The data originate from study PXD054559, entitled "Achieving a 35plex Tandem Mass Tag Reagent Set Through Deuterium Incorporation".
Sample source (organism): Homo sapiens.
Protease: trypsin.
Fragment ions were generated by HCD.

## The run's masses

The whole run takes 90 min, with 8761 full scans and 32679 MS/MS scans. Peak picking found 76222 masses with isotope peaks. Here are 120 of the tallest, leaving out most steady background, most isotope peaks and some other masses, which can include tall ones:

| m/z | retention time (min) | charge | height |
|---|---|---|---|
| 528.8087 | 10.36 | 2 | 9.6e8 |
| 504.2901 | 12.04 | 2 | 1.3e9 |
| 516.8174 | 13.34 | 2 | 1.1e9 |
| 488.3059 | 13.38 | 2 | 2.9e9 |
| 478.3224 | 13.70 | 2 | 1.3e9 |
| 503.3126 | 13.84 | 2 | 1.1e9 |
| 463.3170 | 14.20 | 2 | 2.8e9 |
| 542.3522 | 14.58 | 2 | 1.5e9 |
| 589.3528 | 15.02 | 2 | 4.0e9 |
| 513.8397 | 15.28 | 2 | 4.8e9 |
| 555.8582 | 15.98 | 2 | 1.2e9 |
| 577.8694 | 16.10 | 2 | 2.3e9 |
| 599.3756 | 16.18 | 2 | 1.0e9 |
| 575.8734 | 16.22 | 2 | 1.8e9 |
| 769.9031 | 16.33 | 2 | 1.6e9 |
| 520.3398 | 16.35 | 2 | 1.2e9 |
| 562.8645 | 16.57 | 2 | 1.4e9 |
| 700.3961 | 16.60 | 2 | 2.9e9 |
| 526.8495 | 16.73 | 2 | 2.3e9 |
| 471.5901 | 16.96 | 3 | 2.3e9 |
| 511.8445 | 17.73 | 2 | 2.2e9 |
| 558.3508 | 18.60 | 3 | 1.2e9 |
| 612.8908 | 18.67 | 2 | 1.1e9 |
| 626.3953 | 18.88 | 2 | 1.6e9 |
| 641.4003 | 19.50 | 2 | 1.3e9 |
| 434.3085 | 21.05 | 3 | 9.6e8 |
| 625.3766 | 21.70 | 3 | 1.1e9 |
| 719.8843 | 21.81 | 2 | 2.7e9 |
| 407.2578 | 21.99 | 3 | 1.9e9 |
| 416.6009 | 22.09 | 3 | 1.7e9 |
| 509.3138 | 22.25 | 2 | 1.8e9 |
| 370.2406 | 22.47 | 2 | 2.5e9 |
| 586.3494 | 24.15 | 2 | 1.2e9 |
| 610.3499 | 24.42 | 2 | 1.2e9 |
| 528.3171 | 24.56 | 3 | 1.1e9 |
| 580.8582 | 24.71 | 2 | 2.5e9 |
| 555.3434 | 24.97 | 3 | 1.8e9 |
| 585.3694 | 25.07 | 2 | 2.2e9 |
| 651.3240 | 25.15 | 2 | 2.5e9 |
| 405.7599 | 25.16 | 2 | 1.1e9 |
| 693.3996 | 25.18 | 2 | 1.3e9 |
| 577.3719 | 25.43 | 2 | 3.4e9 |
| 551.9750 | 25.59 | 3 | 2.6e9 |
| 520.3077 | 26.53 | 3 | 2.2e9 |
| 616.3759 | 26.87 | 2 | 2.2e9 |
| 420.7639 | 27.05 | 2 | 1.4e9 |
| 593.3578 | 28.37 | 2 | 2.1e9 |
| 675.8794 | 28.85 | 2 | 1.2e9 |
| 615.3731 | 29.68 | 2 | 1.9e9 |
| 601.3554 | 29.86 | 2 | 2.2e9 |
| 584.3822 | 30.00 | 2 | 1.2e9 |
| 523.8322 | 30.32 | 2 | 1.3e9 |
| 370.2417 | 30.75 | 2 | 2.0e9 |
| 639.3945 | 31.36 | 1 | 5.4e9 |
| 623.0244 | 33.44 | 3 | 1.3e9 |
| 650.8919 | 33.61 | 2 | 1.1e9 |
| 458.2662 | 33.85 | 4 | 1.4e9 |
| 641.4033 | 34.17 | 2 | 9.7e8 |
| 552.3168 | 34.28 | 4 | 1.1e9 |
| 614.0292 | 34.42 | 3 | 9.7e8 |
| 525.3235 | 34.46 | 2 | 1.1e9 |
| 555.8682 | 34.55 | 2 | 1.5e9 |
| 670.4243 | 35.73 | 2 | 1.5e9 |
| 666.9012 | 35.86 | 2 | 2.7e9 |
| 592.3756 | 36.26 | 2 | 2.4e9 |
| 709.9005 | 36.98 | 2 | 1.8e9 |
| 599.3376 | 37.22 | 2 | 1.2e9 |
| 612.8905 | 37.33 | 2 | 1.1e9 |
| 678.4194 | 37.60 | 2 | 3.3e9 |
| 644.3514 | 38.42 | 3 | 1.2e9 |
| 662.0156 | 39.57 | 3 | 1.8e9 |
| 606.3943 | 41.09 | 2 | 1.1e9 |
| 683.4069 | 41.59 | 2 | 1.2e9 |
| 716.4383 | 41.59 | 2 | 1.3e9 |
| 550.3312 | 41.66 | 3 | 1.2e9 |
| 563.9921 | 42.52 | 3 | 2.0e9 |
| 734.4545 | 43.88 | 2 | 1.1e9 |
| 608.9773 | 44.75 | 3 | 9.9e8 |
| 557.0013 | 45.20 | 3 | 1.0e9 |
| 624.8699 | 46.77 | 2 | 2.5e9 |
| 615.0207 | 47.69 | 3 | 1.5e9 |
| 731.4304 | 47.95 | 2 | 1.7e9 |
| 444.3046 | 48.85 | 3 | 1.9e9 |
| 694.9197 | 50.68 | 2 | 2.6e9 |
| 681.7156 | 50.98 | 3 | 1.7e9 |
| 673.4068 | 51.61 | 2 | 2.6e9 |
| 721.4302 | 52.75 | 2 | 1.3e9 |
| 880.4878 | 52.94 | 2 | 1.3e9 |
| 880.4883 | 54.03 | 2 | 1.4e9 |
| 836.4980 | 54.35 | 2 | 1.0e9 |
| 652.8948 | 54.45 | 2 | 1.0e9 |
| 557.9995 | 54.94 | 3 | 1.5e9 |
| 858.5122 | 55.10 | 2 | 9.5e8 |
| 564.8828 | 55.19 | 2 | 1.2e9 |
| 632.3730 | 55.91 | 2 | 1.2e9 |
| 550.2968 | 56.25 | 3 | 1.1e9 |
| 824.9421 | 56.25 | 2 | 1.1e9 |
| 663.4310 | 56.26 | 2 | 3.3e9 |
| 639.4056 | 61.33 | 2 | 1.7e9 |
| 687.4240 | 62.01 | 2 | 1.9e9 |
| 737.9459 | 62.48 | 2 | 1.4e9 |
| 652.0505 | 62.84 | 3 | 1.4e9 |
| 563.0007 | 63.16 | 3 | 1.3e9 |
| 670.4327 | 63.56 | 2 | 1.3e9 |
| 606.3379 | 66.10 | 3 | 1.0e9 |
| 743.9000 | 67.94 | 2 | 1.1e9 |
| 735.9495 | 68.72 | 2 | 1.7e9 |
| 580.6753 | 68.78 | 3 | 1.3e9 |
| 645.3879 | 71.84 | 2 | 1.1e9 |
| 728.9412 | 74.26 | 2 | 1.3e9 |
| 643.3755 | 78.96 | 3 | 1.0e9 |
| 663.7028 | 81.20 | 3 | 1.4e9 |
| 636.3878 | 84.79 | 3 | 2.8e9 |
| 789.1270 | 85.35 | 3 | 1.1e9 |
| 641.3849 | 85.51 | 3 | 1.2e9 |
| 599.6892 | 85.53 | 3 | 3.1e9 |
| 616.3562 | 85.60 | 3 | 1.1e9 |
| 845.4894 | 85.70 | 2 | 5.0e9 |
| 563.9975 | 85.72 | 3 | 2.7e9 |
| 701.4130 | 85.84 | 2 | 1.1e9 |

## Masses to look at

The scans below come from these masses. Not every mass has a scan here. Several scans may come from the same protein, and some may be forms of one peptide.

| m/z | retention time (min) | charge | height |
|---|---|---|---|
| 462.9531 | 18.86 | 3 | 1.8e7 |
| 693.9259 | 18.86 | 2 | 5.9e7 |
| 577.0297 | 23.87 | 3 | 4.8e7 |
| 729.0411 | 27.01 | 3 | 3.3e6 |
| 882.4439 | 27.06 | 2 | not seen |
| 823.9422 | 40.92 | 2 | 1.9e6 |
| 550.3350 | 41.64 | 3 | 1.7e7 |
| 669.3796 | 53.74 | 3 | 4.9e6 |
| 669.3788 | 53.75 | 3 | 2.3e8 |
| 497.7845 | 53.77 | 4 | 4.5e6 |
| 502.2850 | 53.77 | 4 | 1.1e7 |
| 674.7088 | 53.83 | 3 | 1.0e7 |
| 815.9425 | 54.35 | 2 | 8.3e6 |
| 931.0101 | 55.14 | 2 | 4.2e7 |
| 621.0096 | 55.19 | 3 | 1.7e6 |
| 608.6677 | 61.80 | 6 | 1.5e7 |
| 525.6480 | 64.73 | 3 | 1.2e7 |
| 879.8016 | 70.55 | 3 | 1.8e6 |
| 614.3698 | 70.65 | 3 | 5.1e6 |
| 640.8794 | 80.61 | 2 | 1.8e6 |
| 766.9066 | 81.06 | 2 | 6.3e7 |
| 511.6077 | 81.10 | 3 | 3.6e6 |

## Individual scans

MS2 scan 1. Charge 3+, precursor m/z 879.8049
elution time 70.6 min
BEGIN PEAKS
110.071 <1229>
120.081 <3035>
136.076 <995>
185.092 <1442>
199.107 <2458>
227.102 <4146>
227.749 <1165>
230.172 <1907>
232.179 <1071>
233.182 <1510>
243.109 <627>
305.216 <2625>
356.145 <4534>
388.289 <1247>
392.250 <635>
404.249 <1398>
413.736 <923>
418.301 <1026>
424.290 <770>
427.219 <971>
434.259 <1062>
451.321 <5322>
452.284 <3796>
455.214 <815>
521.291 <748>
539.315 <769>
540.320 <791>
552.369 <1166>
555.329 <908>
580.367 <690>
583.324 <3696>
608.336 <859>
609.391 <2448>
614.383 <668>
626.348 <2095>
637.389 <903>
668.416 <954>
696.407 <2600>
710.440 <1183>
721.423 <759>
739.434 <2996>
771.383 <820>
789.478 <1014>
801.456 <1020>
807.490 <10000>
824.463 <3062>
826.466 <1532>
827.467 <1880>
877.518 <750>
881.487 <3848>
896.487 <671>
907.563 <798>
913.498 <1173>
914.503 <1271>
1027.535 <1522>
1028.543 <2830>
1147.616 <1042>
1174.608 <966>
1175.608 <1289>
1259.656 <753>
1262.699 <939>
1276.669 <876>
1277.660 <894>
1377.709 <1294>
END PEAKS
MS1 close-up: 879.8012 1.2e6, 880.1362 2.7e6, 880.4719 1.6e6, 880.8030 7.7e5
Interpreted peaks: 120.081 is imm. F; 305.216 is whole tag; 356.145 is int. PEE; 392.250 is b(1); 404.249 is y(5)^2; 427.219 is int. EVPT; 451.321 is y(1); 455.214 is int. PEEV; 539.315 is b(2); 552.369 is y(2); 608.336 is b(3)-H2O; 609.391 is y(3); 626.348 is b(3); 710.440 is y(4); 721.423 is b(4)-H2O; 739.434 is b(4); 789.478 is y(5)-H2O; 807.490 is y(5); 826.466 is b(5); 913.498 is b(6); 914.503 is b(6) M+1; 1027.535 is b(7); 1147.616 is y(8)-NH3; 1174.608 is b(8); 1175.608 is b(8) M+1
Proposed peptide: (+304.21)-SFSLSSNFTTPEEVPTGTK(+304.21)
Confidence: near certain
From: Zinc finger protein with KRAB and SCAN domains 1 (ZKSCAN1, P17029)

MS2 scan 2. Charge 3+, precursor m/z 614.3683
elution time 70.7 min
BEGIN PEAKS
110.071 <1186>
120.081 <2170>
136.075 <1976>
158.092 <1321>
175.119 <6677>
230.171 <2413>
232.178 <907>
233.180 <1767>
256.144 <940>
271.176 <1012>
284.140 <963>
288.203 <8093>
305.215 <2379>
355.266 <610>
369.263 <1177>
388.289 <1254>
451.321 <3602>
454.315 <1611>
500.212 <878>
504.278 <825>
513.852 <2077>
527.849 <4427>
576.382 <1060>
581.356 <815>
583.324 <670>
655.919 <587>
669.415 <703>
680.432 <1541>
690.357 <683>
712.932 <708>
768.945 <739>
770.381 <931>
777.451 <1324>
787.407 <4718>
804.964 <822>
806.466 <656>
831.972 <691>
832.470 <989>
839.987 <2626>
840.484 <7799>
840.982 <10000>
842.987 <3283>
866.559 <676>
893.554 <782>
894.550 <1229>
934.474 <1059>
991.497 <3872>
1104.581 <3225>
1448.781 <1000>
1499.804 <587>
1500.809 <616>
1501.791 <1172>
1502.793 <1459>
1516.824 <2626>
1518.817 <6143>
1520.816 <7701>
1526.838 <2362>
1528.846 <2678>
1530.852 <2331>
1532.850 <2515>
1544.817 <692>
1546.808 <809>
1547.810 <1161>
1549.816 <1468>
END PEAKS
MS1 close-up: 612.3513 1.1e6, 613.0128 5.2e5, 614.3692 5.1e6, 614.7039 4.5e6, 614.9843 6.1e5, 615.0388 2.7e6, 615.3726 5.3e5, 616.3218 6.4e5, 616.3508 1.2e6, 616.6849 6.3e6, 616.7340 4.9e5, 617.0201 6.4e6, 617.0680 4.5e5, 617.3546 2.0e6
Interpreted peaks: none
Proposed peptide: no reliable match

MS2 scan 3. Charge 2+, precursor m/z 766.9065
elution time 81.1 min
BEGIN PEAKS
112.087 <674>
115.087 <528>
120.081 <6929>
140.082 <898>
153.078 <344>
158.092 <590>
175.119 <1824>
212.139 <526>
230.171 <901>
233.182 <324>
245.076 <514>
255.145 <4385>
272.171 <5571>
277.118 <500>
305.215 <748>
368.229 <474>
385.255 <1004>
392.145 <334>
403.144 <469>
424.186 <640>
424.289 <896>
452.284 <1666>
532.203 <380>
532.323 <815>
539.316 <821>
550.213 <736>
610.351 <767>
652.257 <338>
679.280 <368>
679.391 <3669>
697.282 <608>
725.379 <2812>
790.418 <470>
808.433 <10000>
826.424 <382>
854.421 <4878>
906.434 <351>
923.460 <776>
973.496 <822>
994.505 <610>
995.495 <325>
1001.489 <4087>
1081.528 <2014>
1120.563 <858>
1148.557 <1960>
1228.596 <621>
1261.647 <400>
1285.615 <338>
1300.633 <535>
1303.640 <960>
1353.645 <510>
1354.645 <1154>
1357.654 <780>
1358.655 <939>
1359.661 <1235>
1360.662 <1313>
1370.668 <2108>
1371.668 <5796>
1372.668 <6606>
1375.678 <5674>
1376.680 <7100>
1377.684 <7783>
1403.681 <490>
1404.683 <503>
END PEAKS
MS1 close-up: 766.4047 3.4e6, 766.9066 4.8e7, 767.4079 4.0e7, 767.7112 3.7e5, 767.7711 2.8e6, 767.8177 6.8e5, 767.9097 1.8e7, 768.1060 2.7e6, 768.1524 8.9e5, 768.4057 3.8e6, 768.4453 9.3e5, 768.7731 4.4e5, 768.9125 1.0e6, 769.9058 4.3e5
Interpreted peaks: 112.087 is imm. R-NH3; 120.081 is imm. F; 158.092 is y(1)-NH3; 175.119 is y(1); 245.076 is int. DE; 255.145 is y(2)-NH3; 272.171 is y(2); 277.118 is int. EF; 305.215 is whole tag; 368.229 is y(3)-NH3; 385.255 is y(3); 392.145 is int. DEF; 403.144 is int. SADE; 424.186 is int. EFF; 424.289 is a(1); 452.284 is b(1); 532.323 is y(4); 539.316 is b(2); 610.351 is b(3); 679.391 is y(5); 725.379 is b(4); 790.418 is y(6)-H2O; 808.433 is y(6); 826.424 is a(5); 854.421 is b(5); 906.434 is y(7)-NH3; 923.460 is y(7); 973.496 is a(6); 994.505 is y(8); 1001.489 is b(6); 1081.528 is y(9); 1120.563 is a(7); 1148.557 is b(7); 1261.647 is b(8)
Proposed peptide: (+304.21)-FSADEFFIPR
Confidence: near certain
From: Protein archease (ZBTB8OS, Q8IWT0)

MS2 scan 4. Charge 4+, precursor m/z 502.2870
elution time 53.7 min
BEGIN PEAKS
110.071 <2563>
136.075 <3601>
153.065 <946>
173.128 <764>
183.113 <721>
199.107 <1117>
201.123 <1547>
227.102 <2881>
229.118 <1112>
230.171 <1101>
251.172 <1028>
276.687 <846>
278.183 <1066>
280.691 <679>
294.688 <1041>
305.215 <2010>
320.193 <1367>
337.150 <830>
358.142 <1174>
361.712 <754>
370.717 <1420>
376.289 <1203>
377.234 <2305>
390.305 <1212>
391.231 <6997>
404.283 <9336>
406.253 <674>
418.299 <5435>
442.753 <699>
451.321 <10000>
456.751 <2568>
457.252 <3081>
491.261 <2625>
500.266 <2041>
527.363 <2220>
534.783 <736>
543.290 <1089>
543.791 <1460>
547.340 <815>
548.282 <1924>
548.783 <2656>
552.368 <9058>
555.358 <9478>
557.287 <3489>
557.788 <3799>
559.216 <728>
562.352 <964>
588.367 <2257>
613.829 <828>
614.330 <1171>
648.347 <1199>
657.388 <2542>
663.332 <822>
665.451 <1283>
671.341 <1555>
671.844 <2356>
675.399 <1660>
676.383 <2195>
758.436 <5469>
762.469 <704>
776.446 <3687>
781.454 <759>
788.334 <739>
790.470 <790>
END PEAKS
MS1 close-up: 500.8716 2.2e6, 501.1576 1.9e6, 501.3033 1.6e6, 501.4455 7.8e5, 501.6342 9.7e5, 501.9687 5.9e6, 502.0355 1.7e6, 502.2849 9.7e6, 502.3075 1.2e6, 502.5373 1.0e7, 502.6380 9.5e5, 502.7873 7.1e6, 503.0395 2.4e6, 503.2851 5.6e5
Interpreted peaks: 110.071 is imm. H; 199.107 is int. PE-CO; 201.123 is int. LD-CO; 227.102 is int. PE; 229.118 is int. LD; 276.687 is y(2)^2; 278.183 is b(2)^2; 305.215 is whole tag; 358.142 is int. PEM; 390.305 is a(1); 391.231 is b(4)^2; 418.299 is b(1); 451.321 is y(1); 456.751 is b(5)^2; 491.261 is b(6)-H2O^2; 500.266 is b(6)^2; 527.363 is a(2); 548.282 is b(7)-H2O^2; 552.368 is y(2); 555.358 is b(2); 557.287 is b(7)^2; 557.788 is b(7)^2 M+1; 559.216 is int. PEMSN; 613.829 is b(8)^2; 614.330 is b(8)^2 M+1; 665.451 is y(3); 671.341 is b(9)^2; 671.844 is b(9)^2 M+1; 762.469 is y(4)-H2O; 781.454 is b(4)
Proposed peptide: (+304.21)-LHPEMSNLDLTK(+304.21)
Confidence: near certain
From: Nucleolar transcription factor 1 (UBTF, P17480)

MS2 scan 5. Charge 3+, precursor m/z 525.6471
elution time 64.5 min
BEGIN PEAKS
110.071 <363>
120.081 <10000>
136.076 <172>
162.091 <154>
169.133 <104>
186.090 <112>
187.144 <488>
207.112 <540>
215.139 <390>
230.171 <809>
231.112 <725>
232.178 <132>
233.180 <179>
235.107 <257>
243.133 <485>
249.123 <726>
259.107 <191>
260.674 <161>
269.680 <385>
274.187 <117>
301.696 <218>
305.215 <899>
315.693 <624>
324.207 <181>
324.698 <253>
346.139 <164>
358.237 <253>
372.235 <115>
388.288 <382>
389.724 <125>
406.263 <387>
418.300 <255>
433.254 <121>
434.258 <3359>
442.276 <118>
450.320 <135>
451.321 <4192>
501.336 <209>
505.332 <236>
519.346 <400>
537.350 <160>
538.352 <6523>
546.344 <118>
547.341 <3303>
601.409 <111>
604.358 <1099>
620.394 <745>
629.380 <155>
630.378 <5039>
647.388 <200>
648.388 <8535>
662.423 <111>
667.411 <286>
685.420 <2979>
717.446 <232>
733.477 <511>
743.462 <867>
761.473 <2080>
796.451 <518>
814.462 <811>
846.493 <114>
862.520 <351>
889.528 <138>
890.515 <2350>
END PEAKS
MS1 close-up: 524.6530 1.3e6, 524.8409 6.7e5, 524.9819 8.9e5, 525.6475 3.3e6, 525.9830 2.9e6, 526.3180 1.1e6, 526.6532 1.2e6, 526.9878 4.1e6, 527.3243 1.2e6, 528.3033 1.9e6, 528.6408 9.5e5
Interpreted peaks: 120.081 is imm. F; 187.144 is int. LT-CO; 207.112 is int. FS-CO; 215.139 is int. LT; 235.107 is int. FS; 243.133 is int. IE; 260.674 is y(2)-H2O^2; 269.680 is y(2)^2; 305.215 is whole tag; 406.263 is a(1); 434.258 is b(1); 451.321 is y(1); 519.346 is a(2); 538.352 is y(2); 547.341 is b(2); 620.394 is a(3); 630.378 is b(3)-H2O; 648.388 is b(3); 667.411 is y(3)-H2O; 685.420 is y(3); 733.477 is a(4); 743.462 is b(4)-H2O; 761.473 is b(4); 796.451 is y(4)-H2O; 814.462 is y(4); 862.520 is a(5); 890.515 is b(5)
Proposed peptide: (+304.21)-ELTIEFSK(+304.21)
Confidence: near certain
From: Eukaryotic translation initiation factor 4 gamma 3 (EIF4G3, O43432)

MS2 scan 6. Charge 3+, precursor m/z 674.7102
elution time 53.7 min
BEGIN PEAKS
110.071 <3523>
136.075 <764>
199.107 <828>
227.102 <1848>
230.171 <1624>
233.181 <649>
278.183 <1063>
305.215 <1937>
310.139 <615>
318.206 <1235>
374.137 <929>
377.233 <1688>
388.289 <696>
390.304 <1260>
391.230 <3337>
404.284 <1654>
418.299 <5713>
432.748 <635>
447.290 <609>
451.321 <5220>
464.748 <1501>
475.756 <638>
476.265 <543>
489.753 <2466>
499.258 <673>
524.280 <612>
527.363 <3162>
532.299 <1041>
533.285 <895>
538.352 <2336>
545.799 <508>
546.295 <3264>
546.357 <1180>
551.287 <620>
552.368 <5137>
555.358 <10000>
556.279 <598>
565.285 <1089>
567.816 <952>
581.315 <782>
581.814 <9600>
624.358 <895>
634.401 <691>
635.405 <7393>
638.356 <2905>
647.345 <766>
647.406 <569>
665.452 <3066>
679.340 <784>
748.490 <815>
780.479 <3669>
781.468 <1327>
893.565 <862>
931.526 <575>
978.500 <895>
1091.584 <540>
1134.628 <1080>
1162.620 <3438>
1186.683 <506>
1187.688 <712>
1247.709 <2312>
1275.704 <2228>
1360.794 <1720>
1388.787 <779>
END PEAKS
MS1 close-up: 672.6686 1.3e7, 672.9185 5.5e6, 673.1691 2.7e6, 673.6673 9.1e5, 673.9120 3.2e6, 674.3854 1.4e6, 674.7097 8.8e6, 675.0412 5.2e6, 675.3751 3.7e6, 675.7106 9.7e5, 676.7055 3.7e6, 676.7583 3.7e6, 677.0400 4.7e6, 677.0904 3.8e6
Relative to scan 4, this peptide measures about 15.99 Da heavier. Recurring here: that scan's b(1), b(2), b(2)^2, b(4)^2, y(1), y(2) and y(3). Shifted by that mass, divided by the ion's charge: scan 4's b(5)^2 to 464.748, b(7)^2 to 565.285, b(9)^2 to 679.340.
Interpreted peaks: 110.071 is imm. H; 199.107 is int. PE-CO; 227.102 is int. PE; 278.183 is b(2)^2; 305.215 is whole tag; 374.137 is int. PEM(+15.99); 390.304 is a(1); 391.230 is b(4)^2; 418.299 is b(1); 447.290 is y(5)^2; 451.321 is y(1); 464.748 is b(5)^2; 499.258 is b(6)-H2O^2; 527.363 is a(2); 552.368 is y(2); 555.358 is b(2); 556.279 is b(7)-H2O^2; 565.285 is b(7)^2; 634.401 is b(3)-H2O; 665.452 is y(3); 679.340 is b(9)^2; 780.479 is y(4); 893.565 is y(5)
Proposed peptide: (+304.21)-LHPEM(+15.99)SNLDLTK(+304.21)
Confidence: near certain
From: Nucleolar transcription factor 1 (UBTF, P17480)

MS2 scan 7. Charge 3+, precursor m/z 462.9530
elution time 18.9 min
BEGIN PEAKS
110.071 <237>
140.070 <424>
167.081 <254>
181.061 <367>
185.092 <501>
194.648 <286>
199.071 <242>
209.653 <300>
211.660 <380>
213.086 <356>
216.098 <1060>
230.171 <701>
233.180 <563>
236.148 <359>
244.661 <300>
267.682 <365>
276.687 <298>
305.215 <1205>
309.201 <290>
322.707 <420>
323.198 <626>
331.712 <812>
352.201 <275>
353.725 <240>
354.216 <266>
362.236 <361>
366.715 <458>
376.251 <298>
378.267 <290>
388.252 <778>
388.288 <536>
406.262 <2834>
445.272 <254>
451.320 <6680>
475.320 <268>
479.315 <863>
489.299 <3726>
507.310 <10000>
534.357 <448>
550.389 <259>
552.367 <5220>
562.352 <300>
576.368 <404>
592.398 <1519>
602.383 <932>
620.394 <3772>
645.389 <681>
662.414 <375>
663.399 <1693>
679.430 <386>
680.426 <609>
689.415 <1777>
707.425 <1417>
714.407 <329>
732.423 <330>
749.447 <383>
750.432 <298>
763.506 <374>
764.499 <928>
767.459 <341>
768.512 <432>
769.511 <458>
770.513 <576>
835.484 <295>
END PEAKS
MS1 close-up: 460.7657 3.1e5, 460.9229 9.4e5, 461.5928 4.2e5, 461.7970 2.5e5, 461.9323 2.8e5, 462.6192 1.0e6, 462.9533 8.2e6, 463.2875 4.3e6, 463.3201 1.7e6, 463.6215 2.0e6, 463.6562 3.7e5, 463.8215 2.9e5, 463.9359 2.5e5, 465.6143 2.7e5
Interpreted peaks: 216.098 is int. SQ; 267.682 is y(2)-H2O^2; 276.687 is y(2)^2; 305.215 is whole tag; 331.712 is y(3)-H2O^2; 378.267 is a(1); 406.262 is b(1); 451.320 is y(1); 479.315 is a(2); 489.299 is b(2)-H2O; 507.310 is b(2); 534.357 is y(2)-H2O; 552.367 is y(2); 592.398 is a(3); 602.383 is b(3)-H2O; 620.394 is b(3); 662.414 is y(3)-H2O; 663.399 is y(3)-NH3; 679.430 is a(4); 680.426 is y(3); 689.415 is b(4)-H2O; 707.425 is b(4); 749.447 is y(4)-H2O; 750.432 is y(4)-NH3; 767.459 is y(4); 835.484 is b(5)
Proposed peptide: (+304.21)-TTLSQTK(+304.21)
Confidence: near certain
From: Unconventional myosin-Ib (MYO1B, O43795)

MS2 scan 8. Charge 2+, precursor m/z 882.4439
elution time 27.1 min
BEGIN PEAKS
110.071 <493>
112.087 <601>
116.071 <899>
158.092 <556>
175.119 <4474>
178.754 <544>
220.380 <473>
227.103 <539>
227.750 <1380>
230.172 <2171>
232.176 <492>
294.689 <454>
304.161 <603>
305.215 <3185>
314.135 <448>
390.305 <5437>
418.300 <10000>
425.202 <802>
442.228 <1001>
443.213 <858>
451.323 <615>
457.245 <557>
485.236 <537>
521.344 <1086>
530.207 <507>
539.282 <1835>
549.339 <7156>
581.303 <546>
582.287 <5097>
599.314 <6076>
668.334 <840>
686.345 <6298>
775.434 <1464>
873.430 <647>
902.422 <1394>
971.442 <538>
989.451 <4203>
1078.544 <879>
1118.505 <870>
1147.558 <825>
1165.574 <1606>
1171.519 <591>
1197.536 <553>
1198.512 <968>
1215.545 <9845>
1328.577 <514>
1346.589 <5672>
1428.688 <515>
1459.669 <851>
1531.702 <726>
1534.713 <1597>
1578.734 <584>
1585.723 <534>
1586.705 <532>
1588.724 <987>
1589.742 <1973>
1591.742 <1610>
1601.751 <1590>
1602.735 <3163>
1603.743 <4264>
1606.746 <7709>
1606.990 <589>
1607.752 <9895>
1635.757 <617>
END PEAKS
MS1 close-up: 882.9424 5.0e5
Interpreted peaks: 112.087 is imm. R-NH3; 158.092 is y(1)-NH3; 175.119 is y(1); 227.103 is int. PE; 304.161 is y(2); 305.215 is whole tag; 314.135 is int. PES; 390.305 is a(1); 418.300 is b(1); 425.202 is int. PPTE; 485.236 is y(4)-NH3; 521.344 is a(2); 530.207 is int. PESSE; 549.339 is b(2); 581.303 is y(5)-H2O; 582.287 is y(5)-NH3; 599.314 is y(5); 668.334 is y(6)-H2O; 686.345 is y(6); 775.434 is b(4); 873.430 is p-H2O^2; 902.422 is y(8); 971.442 is y(9)-H2O; 989.451 is y(9); 1078.544 is b(7); 1118.505 is y(10); 1147.558 is b(8)-H2O; 1165.574 is b(8); 1197.536 is y(11)-H2O; 1198.512 is y(11)-NH3; 1215.545 is y(11); 1328.577 is y(12)-H2O; 1346.589 is y(12)
Proposed peptide: (+304.21)-IMPESSESPPTER
Confidence: near certain
From: Spindlin-2A (SPIN2A, Q99865) (or a close relative)

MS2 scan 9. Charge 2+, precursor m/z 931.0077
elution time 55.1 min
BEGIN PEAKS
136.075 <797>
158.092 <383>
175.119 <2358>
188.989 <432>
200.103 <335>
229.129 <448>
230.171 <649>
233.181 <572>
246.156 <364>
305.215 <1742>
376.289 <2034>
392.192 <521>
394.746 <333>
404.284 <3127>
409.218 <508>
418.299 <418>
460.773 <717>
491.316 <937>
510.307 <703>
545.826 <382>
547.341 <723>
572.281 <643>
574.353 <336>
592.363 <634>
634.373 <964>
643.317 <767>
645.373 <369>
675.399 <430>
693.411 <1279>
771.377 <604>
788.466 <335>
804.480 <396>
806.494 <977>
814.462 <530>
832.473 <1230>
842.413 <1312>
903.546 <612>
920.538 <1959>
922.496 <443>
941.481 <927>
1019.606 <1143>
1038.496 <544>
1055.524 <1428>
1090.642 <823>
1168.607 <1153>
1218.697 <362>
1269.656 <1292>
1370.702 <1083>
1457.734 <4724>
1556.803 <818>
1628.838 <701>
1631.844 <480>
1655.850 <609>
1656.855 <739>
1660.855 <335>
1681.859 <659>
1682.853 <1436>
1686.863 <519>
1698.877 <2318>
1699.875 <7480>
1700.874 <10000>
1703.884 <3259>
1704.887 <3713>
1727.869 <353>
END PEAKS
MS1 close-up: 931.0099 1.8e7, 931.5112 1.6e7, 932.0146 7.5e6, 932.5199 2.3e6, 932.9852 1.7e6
Interpreted peaks: 136.075 is imm. Y; 158.092 is y(1)-NH3; 175.119 is y(1); 200.103 is int. AQ; 229.129 is y(2)-NH3; 246.156 is y(2); 305.215 is whole tag; 376.289 is a(1); 392.192 is y(3)-NH3; 404.284 is b(1); 409.218 is y(3); 491.316 is b(2); 572.281 is y(4); 574.353 is b(3)-H2O; 592.363 is b(3); 643.317 is y(5); 675.399 is b(4)-H2O; 693.411 is b(4); 771.377 is y(6); 806.494 is b(5); 842.413 is y(7); 920.538 is b(6); 922.496 is p-NH3^2; 941.481 is y(8); 1019.606 is b(7); 1038.496 is y(9)-NH3; 1055.524 is y(9); 1090.642 is b(8); 1168.607 is y(10); 1218.697 is b(9); 1269.656 is y(11); 1370.702 is y(12); 1457.734 is y(13)
Proposed peptide: (+304.21)-VSTTLNVAQAYYAR
Confidence: near certain
From: Unconventional myosin-Ib (MYO1B, O43795)

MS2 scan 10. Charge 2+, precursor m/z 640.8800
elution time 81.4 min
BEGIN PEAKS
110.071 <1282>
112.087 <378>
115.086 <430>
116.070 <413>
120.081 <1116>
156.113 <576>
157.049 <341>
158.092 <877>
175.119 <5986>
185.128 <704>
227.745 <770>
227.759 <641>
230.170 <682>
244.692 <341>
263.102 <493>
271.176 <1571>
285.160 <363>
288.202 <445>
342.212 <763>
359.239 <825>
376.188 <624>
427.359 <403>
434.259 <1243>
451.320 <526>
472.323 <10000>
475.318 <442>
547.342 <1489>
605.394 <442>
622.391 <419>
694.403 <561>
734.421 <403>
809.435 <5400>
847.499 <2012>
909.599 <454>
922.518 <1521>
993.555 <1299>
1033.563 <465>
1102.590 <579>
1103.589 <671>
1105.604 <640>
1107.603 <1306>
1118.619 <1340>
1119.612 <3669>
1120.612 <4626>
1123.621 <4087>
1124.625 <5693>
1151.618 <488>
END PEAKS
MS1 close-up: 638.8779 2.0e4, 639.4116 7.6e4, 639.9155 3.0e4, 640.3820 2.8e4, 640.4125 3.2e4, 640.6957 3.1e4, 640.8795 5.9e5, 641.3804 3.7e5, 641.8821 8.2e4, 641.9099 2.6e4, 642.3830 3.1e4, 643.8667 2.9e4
Interpreted peaks: 112.087 is imm. R-NH3; 120.081 is imm. F; 158.092 is y(1)-NH3; 175.119 is y(1); 185.128 is int. LA; 263.102 is int. FD; 271.176 is y(2)-NH3; 288.202 is y(2); 342.212 is y(3)-NH3; 359.239 is y(3); 376.188 is int. LFD; 434.259 is b(1); 472.323 is y(4); 547.342 is b(2); 694.403 is b(3); 734.421 is y(6); 809.435 is b(4); 847.499 is y(7); 922.518 is b(5); 993.555 is b(6)
Proposed peptide: (+304.21)-ELFDLALR
Confidence: near certain
From: Cytoplasmic FMR1-interacting protein 2 (CYFIP2, Q96F07)

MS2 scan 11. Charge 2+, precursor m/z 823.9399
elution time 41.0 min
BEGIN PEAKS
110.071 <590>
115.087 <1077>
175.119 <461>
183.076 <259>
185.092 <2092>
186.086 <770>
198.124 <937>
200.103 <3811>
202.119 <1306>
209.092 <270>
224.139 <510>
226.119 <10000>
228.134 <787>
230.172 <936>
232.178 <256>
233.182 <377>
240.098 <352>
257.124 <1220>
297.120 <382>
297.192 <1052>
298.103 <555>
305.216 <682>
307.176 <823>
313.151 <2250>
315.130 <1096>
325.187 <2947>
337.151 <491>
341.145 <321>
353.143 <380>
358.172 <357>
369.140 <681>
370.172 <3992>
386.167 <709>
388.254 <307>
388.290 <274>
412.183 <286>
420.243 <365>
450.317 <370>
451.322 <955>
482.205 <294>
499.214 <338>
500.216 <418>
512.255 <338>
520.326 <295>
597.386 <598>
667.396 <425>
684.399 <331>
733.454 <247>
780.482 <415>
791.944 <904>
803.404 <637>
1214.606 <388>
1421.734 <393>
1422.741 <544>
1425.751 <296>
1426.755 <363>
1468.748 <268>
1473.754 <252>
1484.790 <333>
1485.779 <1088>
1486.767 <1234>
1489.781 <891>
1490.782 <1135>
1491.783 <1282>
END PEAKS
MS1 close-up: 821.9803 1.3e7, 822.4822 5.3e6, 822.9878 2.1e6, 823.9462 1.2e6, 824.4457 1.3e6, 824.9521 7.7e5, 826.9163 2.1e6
Interpreted peaks: 305.216 is whole tag; 451.322 is y(1); 667.396 is y(3); 780.482 is y(4); 791.944 is p-CH4SO^2; 803.404 is b(4)-CH4SO
Proposed peptide: (+304.21)-M(+15.99)WNDLSEK(+304.21)
Confidence: very likely
From: Nucleolar transcription factor 1 (UBTF, P17480)

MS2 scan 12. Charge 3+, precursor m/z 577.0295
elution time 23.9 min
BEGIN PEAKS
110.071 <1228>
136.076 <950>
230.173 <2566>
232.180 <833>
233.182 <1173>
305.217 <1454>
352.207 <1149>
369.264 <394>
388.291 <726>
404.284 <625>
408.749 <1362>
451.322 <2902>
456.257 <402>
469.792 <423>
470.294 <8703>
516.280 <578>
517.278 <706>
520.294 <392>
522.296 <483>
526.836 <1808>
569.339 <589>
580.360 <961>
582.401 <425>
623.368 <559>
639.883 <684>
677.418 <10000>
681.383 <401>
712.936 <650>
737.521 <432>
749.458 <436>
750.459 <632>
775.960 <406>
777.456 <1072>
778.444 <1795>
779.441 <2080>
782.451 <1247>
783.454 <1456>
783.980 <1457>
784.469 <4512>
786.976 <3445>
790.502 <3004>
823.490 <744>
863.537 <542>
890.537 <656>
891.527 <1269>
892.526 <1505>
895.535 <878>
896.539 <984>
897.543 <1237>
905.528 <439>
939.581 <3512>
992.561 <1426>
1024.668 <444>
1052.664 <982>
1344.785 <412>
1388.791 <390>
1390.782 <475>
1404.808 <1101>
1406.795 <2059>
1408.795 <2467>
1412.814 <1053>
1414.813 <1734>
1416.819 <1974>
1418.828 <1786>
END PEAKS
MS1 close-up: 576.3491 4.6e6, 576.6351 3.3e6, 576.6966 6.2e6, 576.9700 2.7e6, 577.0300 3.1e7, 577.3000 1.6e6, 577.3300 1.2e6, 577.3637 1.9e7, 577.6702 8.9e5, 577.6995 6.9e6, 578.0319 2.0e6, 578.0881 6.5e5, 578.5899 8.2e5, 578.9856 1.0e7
Interpreted peaks: 305.217 is whole tag; 369.264 is b(1)^2; 451.322 is y(1); 470.294 is b(3)^2; 526.836 is b(4)^2; 580.360 is y(2); 639.883 is b(6)^2; 677.418 is y(3); 737.521 is b(1); 790.502 is y(4); 905.528 is y(5); 939.581 is b(3); 992.561 is y(6); 1024.668 is a(4); 1052.664 is b(4)
Proposed peptide: (+304.21)-K(+304.21)SDIPEK(+304.21)
Confidence: near certain
From: Nucleolar transcription factor 1 (UBTF, P17480)

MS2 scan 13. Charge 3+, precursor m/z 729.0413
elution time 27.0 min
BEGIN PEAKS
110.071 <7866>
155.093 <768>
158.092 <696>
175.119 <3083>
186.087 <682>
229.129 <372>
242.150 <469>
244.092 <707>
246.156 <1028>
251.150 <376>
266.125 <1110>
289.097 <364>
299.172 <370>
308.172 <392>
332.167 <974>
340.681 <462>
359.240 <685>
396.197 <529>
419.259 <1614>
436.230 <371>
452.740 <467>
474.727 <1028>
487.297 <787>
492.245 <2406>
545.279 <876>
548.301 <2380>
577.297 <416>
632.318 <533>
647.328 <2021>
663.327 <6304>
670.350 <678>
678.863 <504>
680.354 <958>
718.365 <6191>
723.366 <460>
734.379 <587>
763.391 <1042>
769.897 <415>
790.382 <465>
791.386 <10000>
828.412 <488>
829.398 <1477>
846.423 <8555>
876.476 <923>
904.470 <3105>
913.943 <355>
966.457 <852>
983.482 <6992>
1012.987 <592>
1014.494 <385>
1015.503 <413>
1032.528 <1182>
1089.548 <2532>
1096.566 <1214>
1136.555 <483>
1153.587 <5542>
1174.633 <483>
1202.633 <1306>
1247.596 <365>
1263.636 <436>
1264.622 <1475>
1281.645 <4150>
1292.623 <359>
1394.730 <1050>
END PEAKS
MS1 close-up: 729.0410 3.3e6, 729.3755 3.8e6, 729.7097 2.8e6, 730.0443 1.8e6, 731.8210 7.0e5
Interpreted peaks: 110.071 is imm. H; 158.092 is y(1)-NH3; 175.119 is y(1); 186.087 is int. QG; 229.129 is y(2)-NH3; 242.150 is int. QI; 244.092 is int. DQ; 246.156 is y(2); 251.150 is int. LH; 266.125 is int. HQ; 289.097 is int. C(+57.02)Q; 299.172 is int. IQG; 308.172 is int. GLH; 359.240 is y(3); 419.259 is b(1); 436.230 is int. QGLH; 487.297 is y(4); 492.245 is y(8)^2; 548.301 is b(2); 577.297 is y(10)^2; 647.328 is y(5); 663.327 is b(3); 670.350 is b(9)^2; 718.365 is y(6); 723.366 is p-NH3^3; 734.379 is b(10)^2; 763.391 is a(4); 769.897 is b(11)^2; 791.386 is b(4); 829.398 is y(7)-NH3; 846.423 is y(7); 876.476 is a(5); 904.470 is b(5); 913.943 is b(13)^2; 966.457 is y(8)-NH3; 983.482 is y(8); 1015.503 is b(6)-NH3; 1032.528 is b(6); 1089.548 is b(7); 1096.566 is y(9); 1136.555 is y(10)-NH3; 1153.587 is y(10); 1174.633 is a(8); 1202.633 is b(8); 1264.622 is y(11)-NH3; 1281.645 is y(11); 1394.730 is y(12)
Proposed peptide: (+304.21)-NEDQIQGLHQAC(+57.02)QLAR
Confidence: near certain
From: Methionine aminopeptidase 1D, mitochondrial (METAP1D, Q6UB28)

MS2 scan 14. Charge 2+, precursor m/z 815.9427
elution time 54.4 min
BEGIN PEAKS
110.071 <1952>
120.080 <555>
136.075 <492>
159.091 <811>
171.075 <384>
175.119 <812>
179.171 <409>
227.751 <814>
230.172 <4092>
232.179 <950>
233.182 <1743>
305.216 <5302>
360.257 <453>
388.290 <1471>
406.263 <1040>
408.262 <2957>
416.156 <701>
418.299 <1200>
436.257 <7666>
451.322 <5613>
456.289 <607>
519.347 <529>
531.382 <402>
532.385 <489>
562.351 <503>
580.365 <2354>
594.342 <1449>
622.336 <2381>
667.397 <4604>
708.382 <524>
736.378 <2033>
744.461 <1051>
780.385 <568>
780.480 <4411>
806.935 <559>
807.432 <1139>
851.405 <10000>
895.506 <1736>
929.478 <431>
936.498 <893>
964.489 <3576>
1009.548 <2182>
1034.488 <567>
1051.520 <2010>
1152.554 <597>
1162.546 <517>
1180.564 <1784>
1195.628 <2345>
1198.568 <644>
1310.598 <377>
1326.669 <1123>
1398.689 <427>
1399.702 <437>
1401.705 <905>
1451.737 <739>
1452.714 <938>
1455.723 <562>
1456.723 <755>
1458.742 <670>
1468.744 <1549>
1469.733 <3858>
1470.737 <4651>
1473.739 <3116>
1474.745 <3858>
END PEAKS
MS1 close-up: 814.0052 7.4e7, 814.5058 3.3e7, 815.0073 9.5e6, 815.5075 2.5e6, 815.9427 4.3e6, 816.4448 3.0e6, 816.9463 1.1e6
Relative to scan 11, this peptide measures about 15.99 Da lighter. Shared peaks include that scan's y(1), y(3) and y(4).
Interpreted peaks: 159.091 is imm. W; 305.216 is whole tag; 408.262 is a(1); 416.156 is int. WND; 436.257 is b(1); 451.322 is y(1); 562.351 is y(2)-H2O; 580.365 is y(2); 594.342 is a(2); 622.336 is b(2); 667.397 is y(3); 708.382 is a(3); 736.378 is b(3); 780.480 is y(4); 806.935 is p-H2O^2; 807.432 is p-NH3^2; 851.405 is b(4); 895.506 is y(5); 936.498 is a(5); 964.489 is b(5); 1009.548 is y(6); 1034.488 is b(6)-NH3; 1051.520 is b(6); 1162.546 is b(7)-H2O; 1180.564 is b(7); 1195.628 is y(7)
Proposed peptide: (+304.21)-MWNDLSEK(+304.21)
Confidence: near certain
From: Nucleolar transcription factor 1 (UBTF, P17480)

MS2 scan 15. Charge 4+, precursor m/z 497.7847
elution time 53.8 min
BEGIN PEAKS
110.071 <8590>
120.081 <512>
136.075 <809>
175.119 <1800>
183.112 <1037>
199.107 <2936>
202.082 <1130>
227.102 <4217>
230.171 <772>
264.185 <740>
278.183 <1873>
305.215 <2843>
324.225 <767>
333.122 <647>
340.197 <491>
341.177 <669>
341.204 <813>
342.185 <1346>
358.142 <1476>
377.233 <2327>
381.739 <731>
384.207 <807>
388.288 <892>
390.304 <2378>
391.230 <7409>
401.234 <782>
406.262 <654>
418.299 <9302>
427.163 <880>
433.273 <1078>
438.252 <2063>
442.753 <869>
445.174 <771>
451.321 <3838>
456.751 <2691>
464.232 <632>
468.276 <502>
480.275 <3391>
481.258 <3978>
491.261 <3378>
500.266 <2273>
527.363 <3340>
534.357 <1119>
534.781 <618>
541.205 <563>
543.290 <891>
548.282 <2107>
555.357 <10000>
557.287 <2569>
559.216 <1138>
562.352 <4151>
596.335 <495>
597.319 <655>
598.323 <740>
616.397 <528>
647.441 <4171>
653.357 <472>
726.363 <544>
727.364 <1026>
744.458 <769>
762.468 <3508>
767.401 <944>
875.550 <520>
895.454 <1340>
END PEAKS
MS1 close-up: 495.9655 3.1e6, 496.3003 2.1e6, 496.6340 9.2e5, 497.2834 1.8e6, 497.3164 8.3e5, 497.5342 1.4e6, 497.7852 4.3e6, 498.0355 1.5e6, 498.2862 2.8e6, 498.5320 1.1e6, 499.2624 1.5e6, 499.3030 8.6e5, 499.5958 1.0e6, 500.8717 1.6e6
Compared with scan 4, this peptide measures about 18.01 Da lighter. Shared peaks include that scan's b(1), b(2), b(2)^2, b(4)^2, b(5)^2, b(6)^2, b(7)^2 and y(1). Moved by the same mass: scan 4's y(2) to 534.357, y(3) to 647.441.
Interpreted peaks: 110.071 is imm. H; 199.107 is int. PE-CO; 202.082 is int. SN; 227.102 is int. PE; 278.183 is b(2)^2; 305.215 is whole tag; 324.225 is y(3)^2; 333.122 is int. MSN; 358.142 is int. PEM; 381.739 is y(4)^2; 390.304 is a(1); 391.230 is b(4)^2; 418.299 is b(1); 445.174 is int. PEMS; 451.321 is y(1); 456.751 is b(5)^2; 491.261 is b(6)-H2O^2; 500.266 is b(6)^2; 527.363 is a(2); 534.357 is y(2); 548.282 is b(7)-H2O^2; 555.357 is b(2); 557.287 is b(7)^2; 559.216 is int. PEMSN; 647.441 is y(3); 744.458 is y(4)-H2O; 762.468 is y(4); 875.550 is y(5)
Proposed peptide: (+304.21)-LHPEMSNLDLT(-18.01)K(+304.21)
Confidence: very likely
From: Nucleolar transcription factor 1 (UBTF, P17480)

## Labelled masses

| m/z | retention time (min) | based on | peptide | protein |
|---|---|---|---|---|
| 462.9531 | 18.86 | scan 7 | (+304.21)-TTLSQTK(+304.21) | MYO1B |
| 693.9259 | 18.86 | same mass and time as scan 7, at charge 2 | (+304.21)-TTLSQTK(+304.21) | MYO1B |
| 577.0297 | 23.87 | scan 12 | (+304.21)-K(+304.21)SDIPEK(+304.21) | UBTF |
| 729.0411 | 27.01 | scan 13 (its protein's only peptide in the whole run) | (+304.21)-NEDQIQGLHQAC(+57.02)QLAR | METAP1D (rests on one peptide) |
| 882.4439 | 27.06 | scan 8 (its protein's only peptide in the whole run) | (+304.21)-IMPESSESPPTER | SPIN2A (or a close relative) (rests on one peptide) |
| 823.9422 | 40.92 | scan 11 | (+304.21)-M(+15.99)WNDLSEK(+304.21) | UBTF |
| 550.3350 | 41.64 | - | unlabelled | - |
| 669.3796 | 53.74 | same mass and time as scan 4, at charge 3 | (+304.21)-LHPEMSNLDLTK(+304.21) | UBTF |
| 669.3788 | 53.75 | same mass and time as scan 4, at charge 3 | (+304.21)-LHPEMSNLDLTK(+304.21) | UBTF |
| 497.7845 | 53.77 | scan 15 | (+304.21)-LHPEMSNLDLT(-18.01)K(+304.21) | UBTF |
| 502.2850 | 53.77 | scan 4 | (+304.21)-LHPEMSNLDLTK(+304.21) | UBTF |
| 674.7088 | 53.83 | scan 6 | (+304.21)-LHPEM(+15.99)SNLDLTK(+304.21) | UBTF |
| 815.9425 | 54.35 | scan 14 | (+304.21)-MWNDLSEK(+304.21) | UBTF |
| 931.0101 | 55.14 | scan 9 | (+304.21)-VSTTLNVAQAYYAR | MYO1B |
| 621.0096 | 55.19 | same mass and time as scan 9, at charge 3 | (+304.21)-VSTTLNVAQAYYAR | MYO1B |
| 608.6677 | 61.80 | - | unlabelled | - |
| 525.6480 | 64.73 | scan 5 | (+304.21)-ELTIEFSK(+304.21) | EIF4G3 |
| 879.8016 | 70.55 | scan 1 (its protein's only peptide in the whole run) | (+304.21)-SFSLSSNFTTPEEVPTGTK(+304.21) | ZKSCAN1 (rests on one peptide) |
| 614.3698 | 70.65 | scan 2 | unlabelled | - |
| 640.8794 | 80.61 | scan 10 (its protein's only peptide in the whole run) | (+304.21)-ELFDLALR | CYFIP2 (rests on one peptide) |
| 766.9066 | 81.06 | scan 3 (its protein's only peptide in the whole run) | (+304.21)-FSADEFFIPR | ZBTB8OS (rests on one peptide) |
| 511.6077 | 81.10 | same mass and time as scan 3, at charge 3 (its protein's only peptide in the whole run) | (+304.21)-FSADEFFIPR | ZBTB8OS (rests on one peptide) |

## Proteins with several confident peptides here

- Scans 4, 6, 11, 12, 14 and 15: 3 peptides of Nucleolar transcription factor 1 (UBTF, P17480). These scans cover residues 133-144, 192-198 and 444-451 of its 764 residues.
- Scans 7 and 9: 2 peptides of Unconventional myosin-Ib (MYO1B, O43795). These scans cover residues 336-349 and 1080-1086 of its 1136 residues.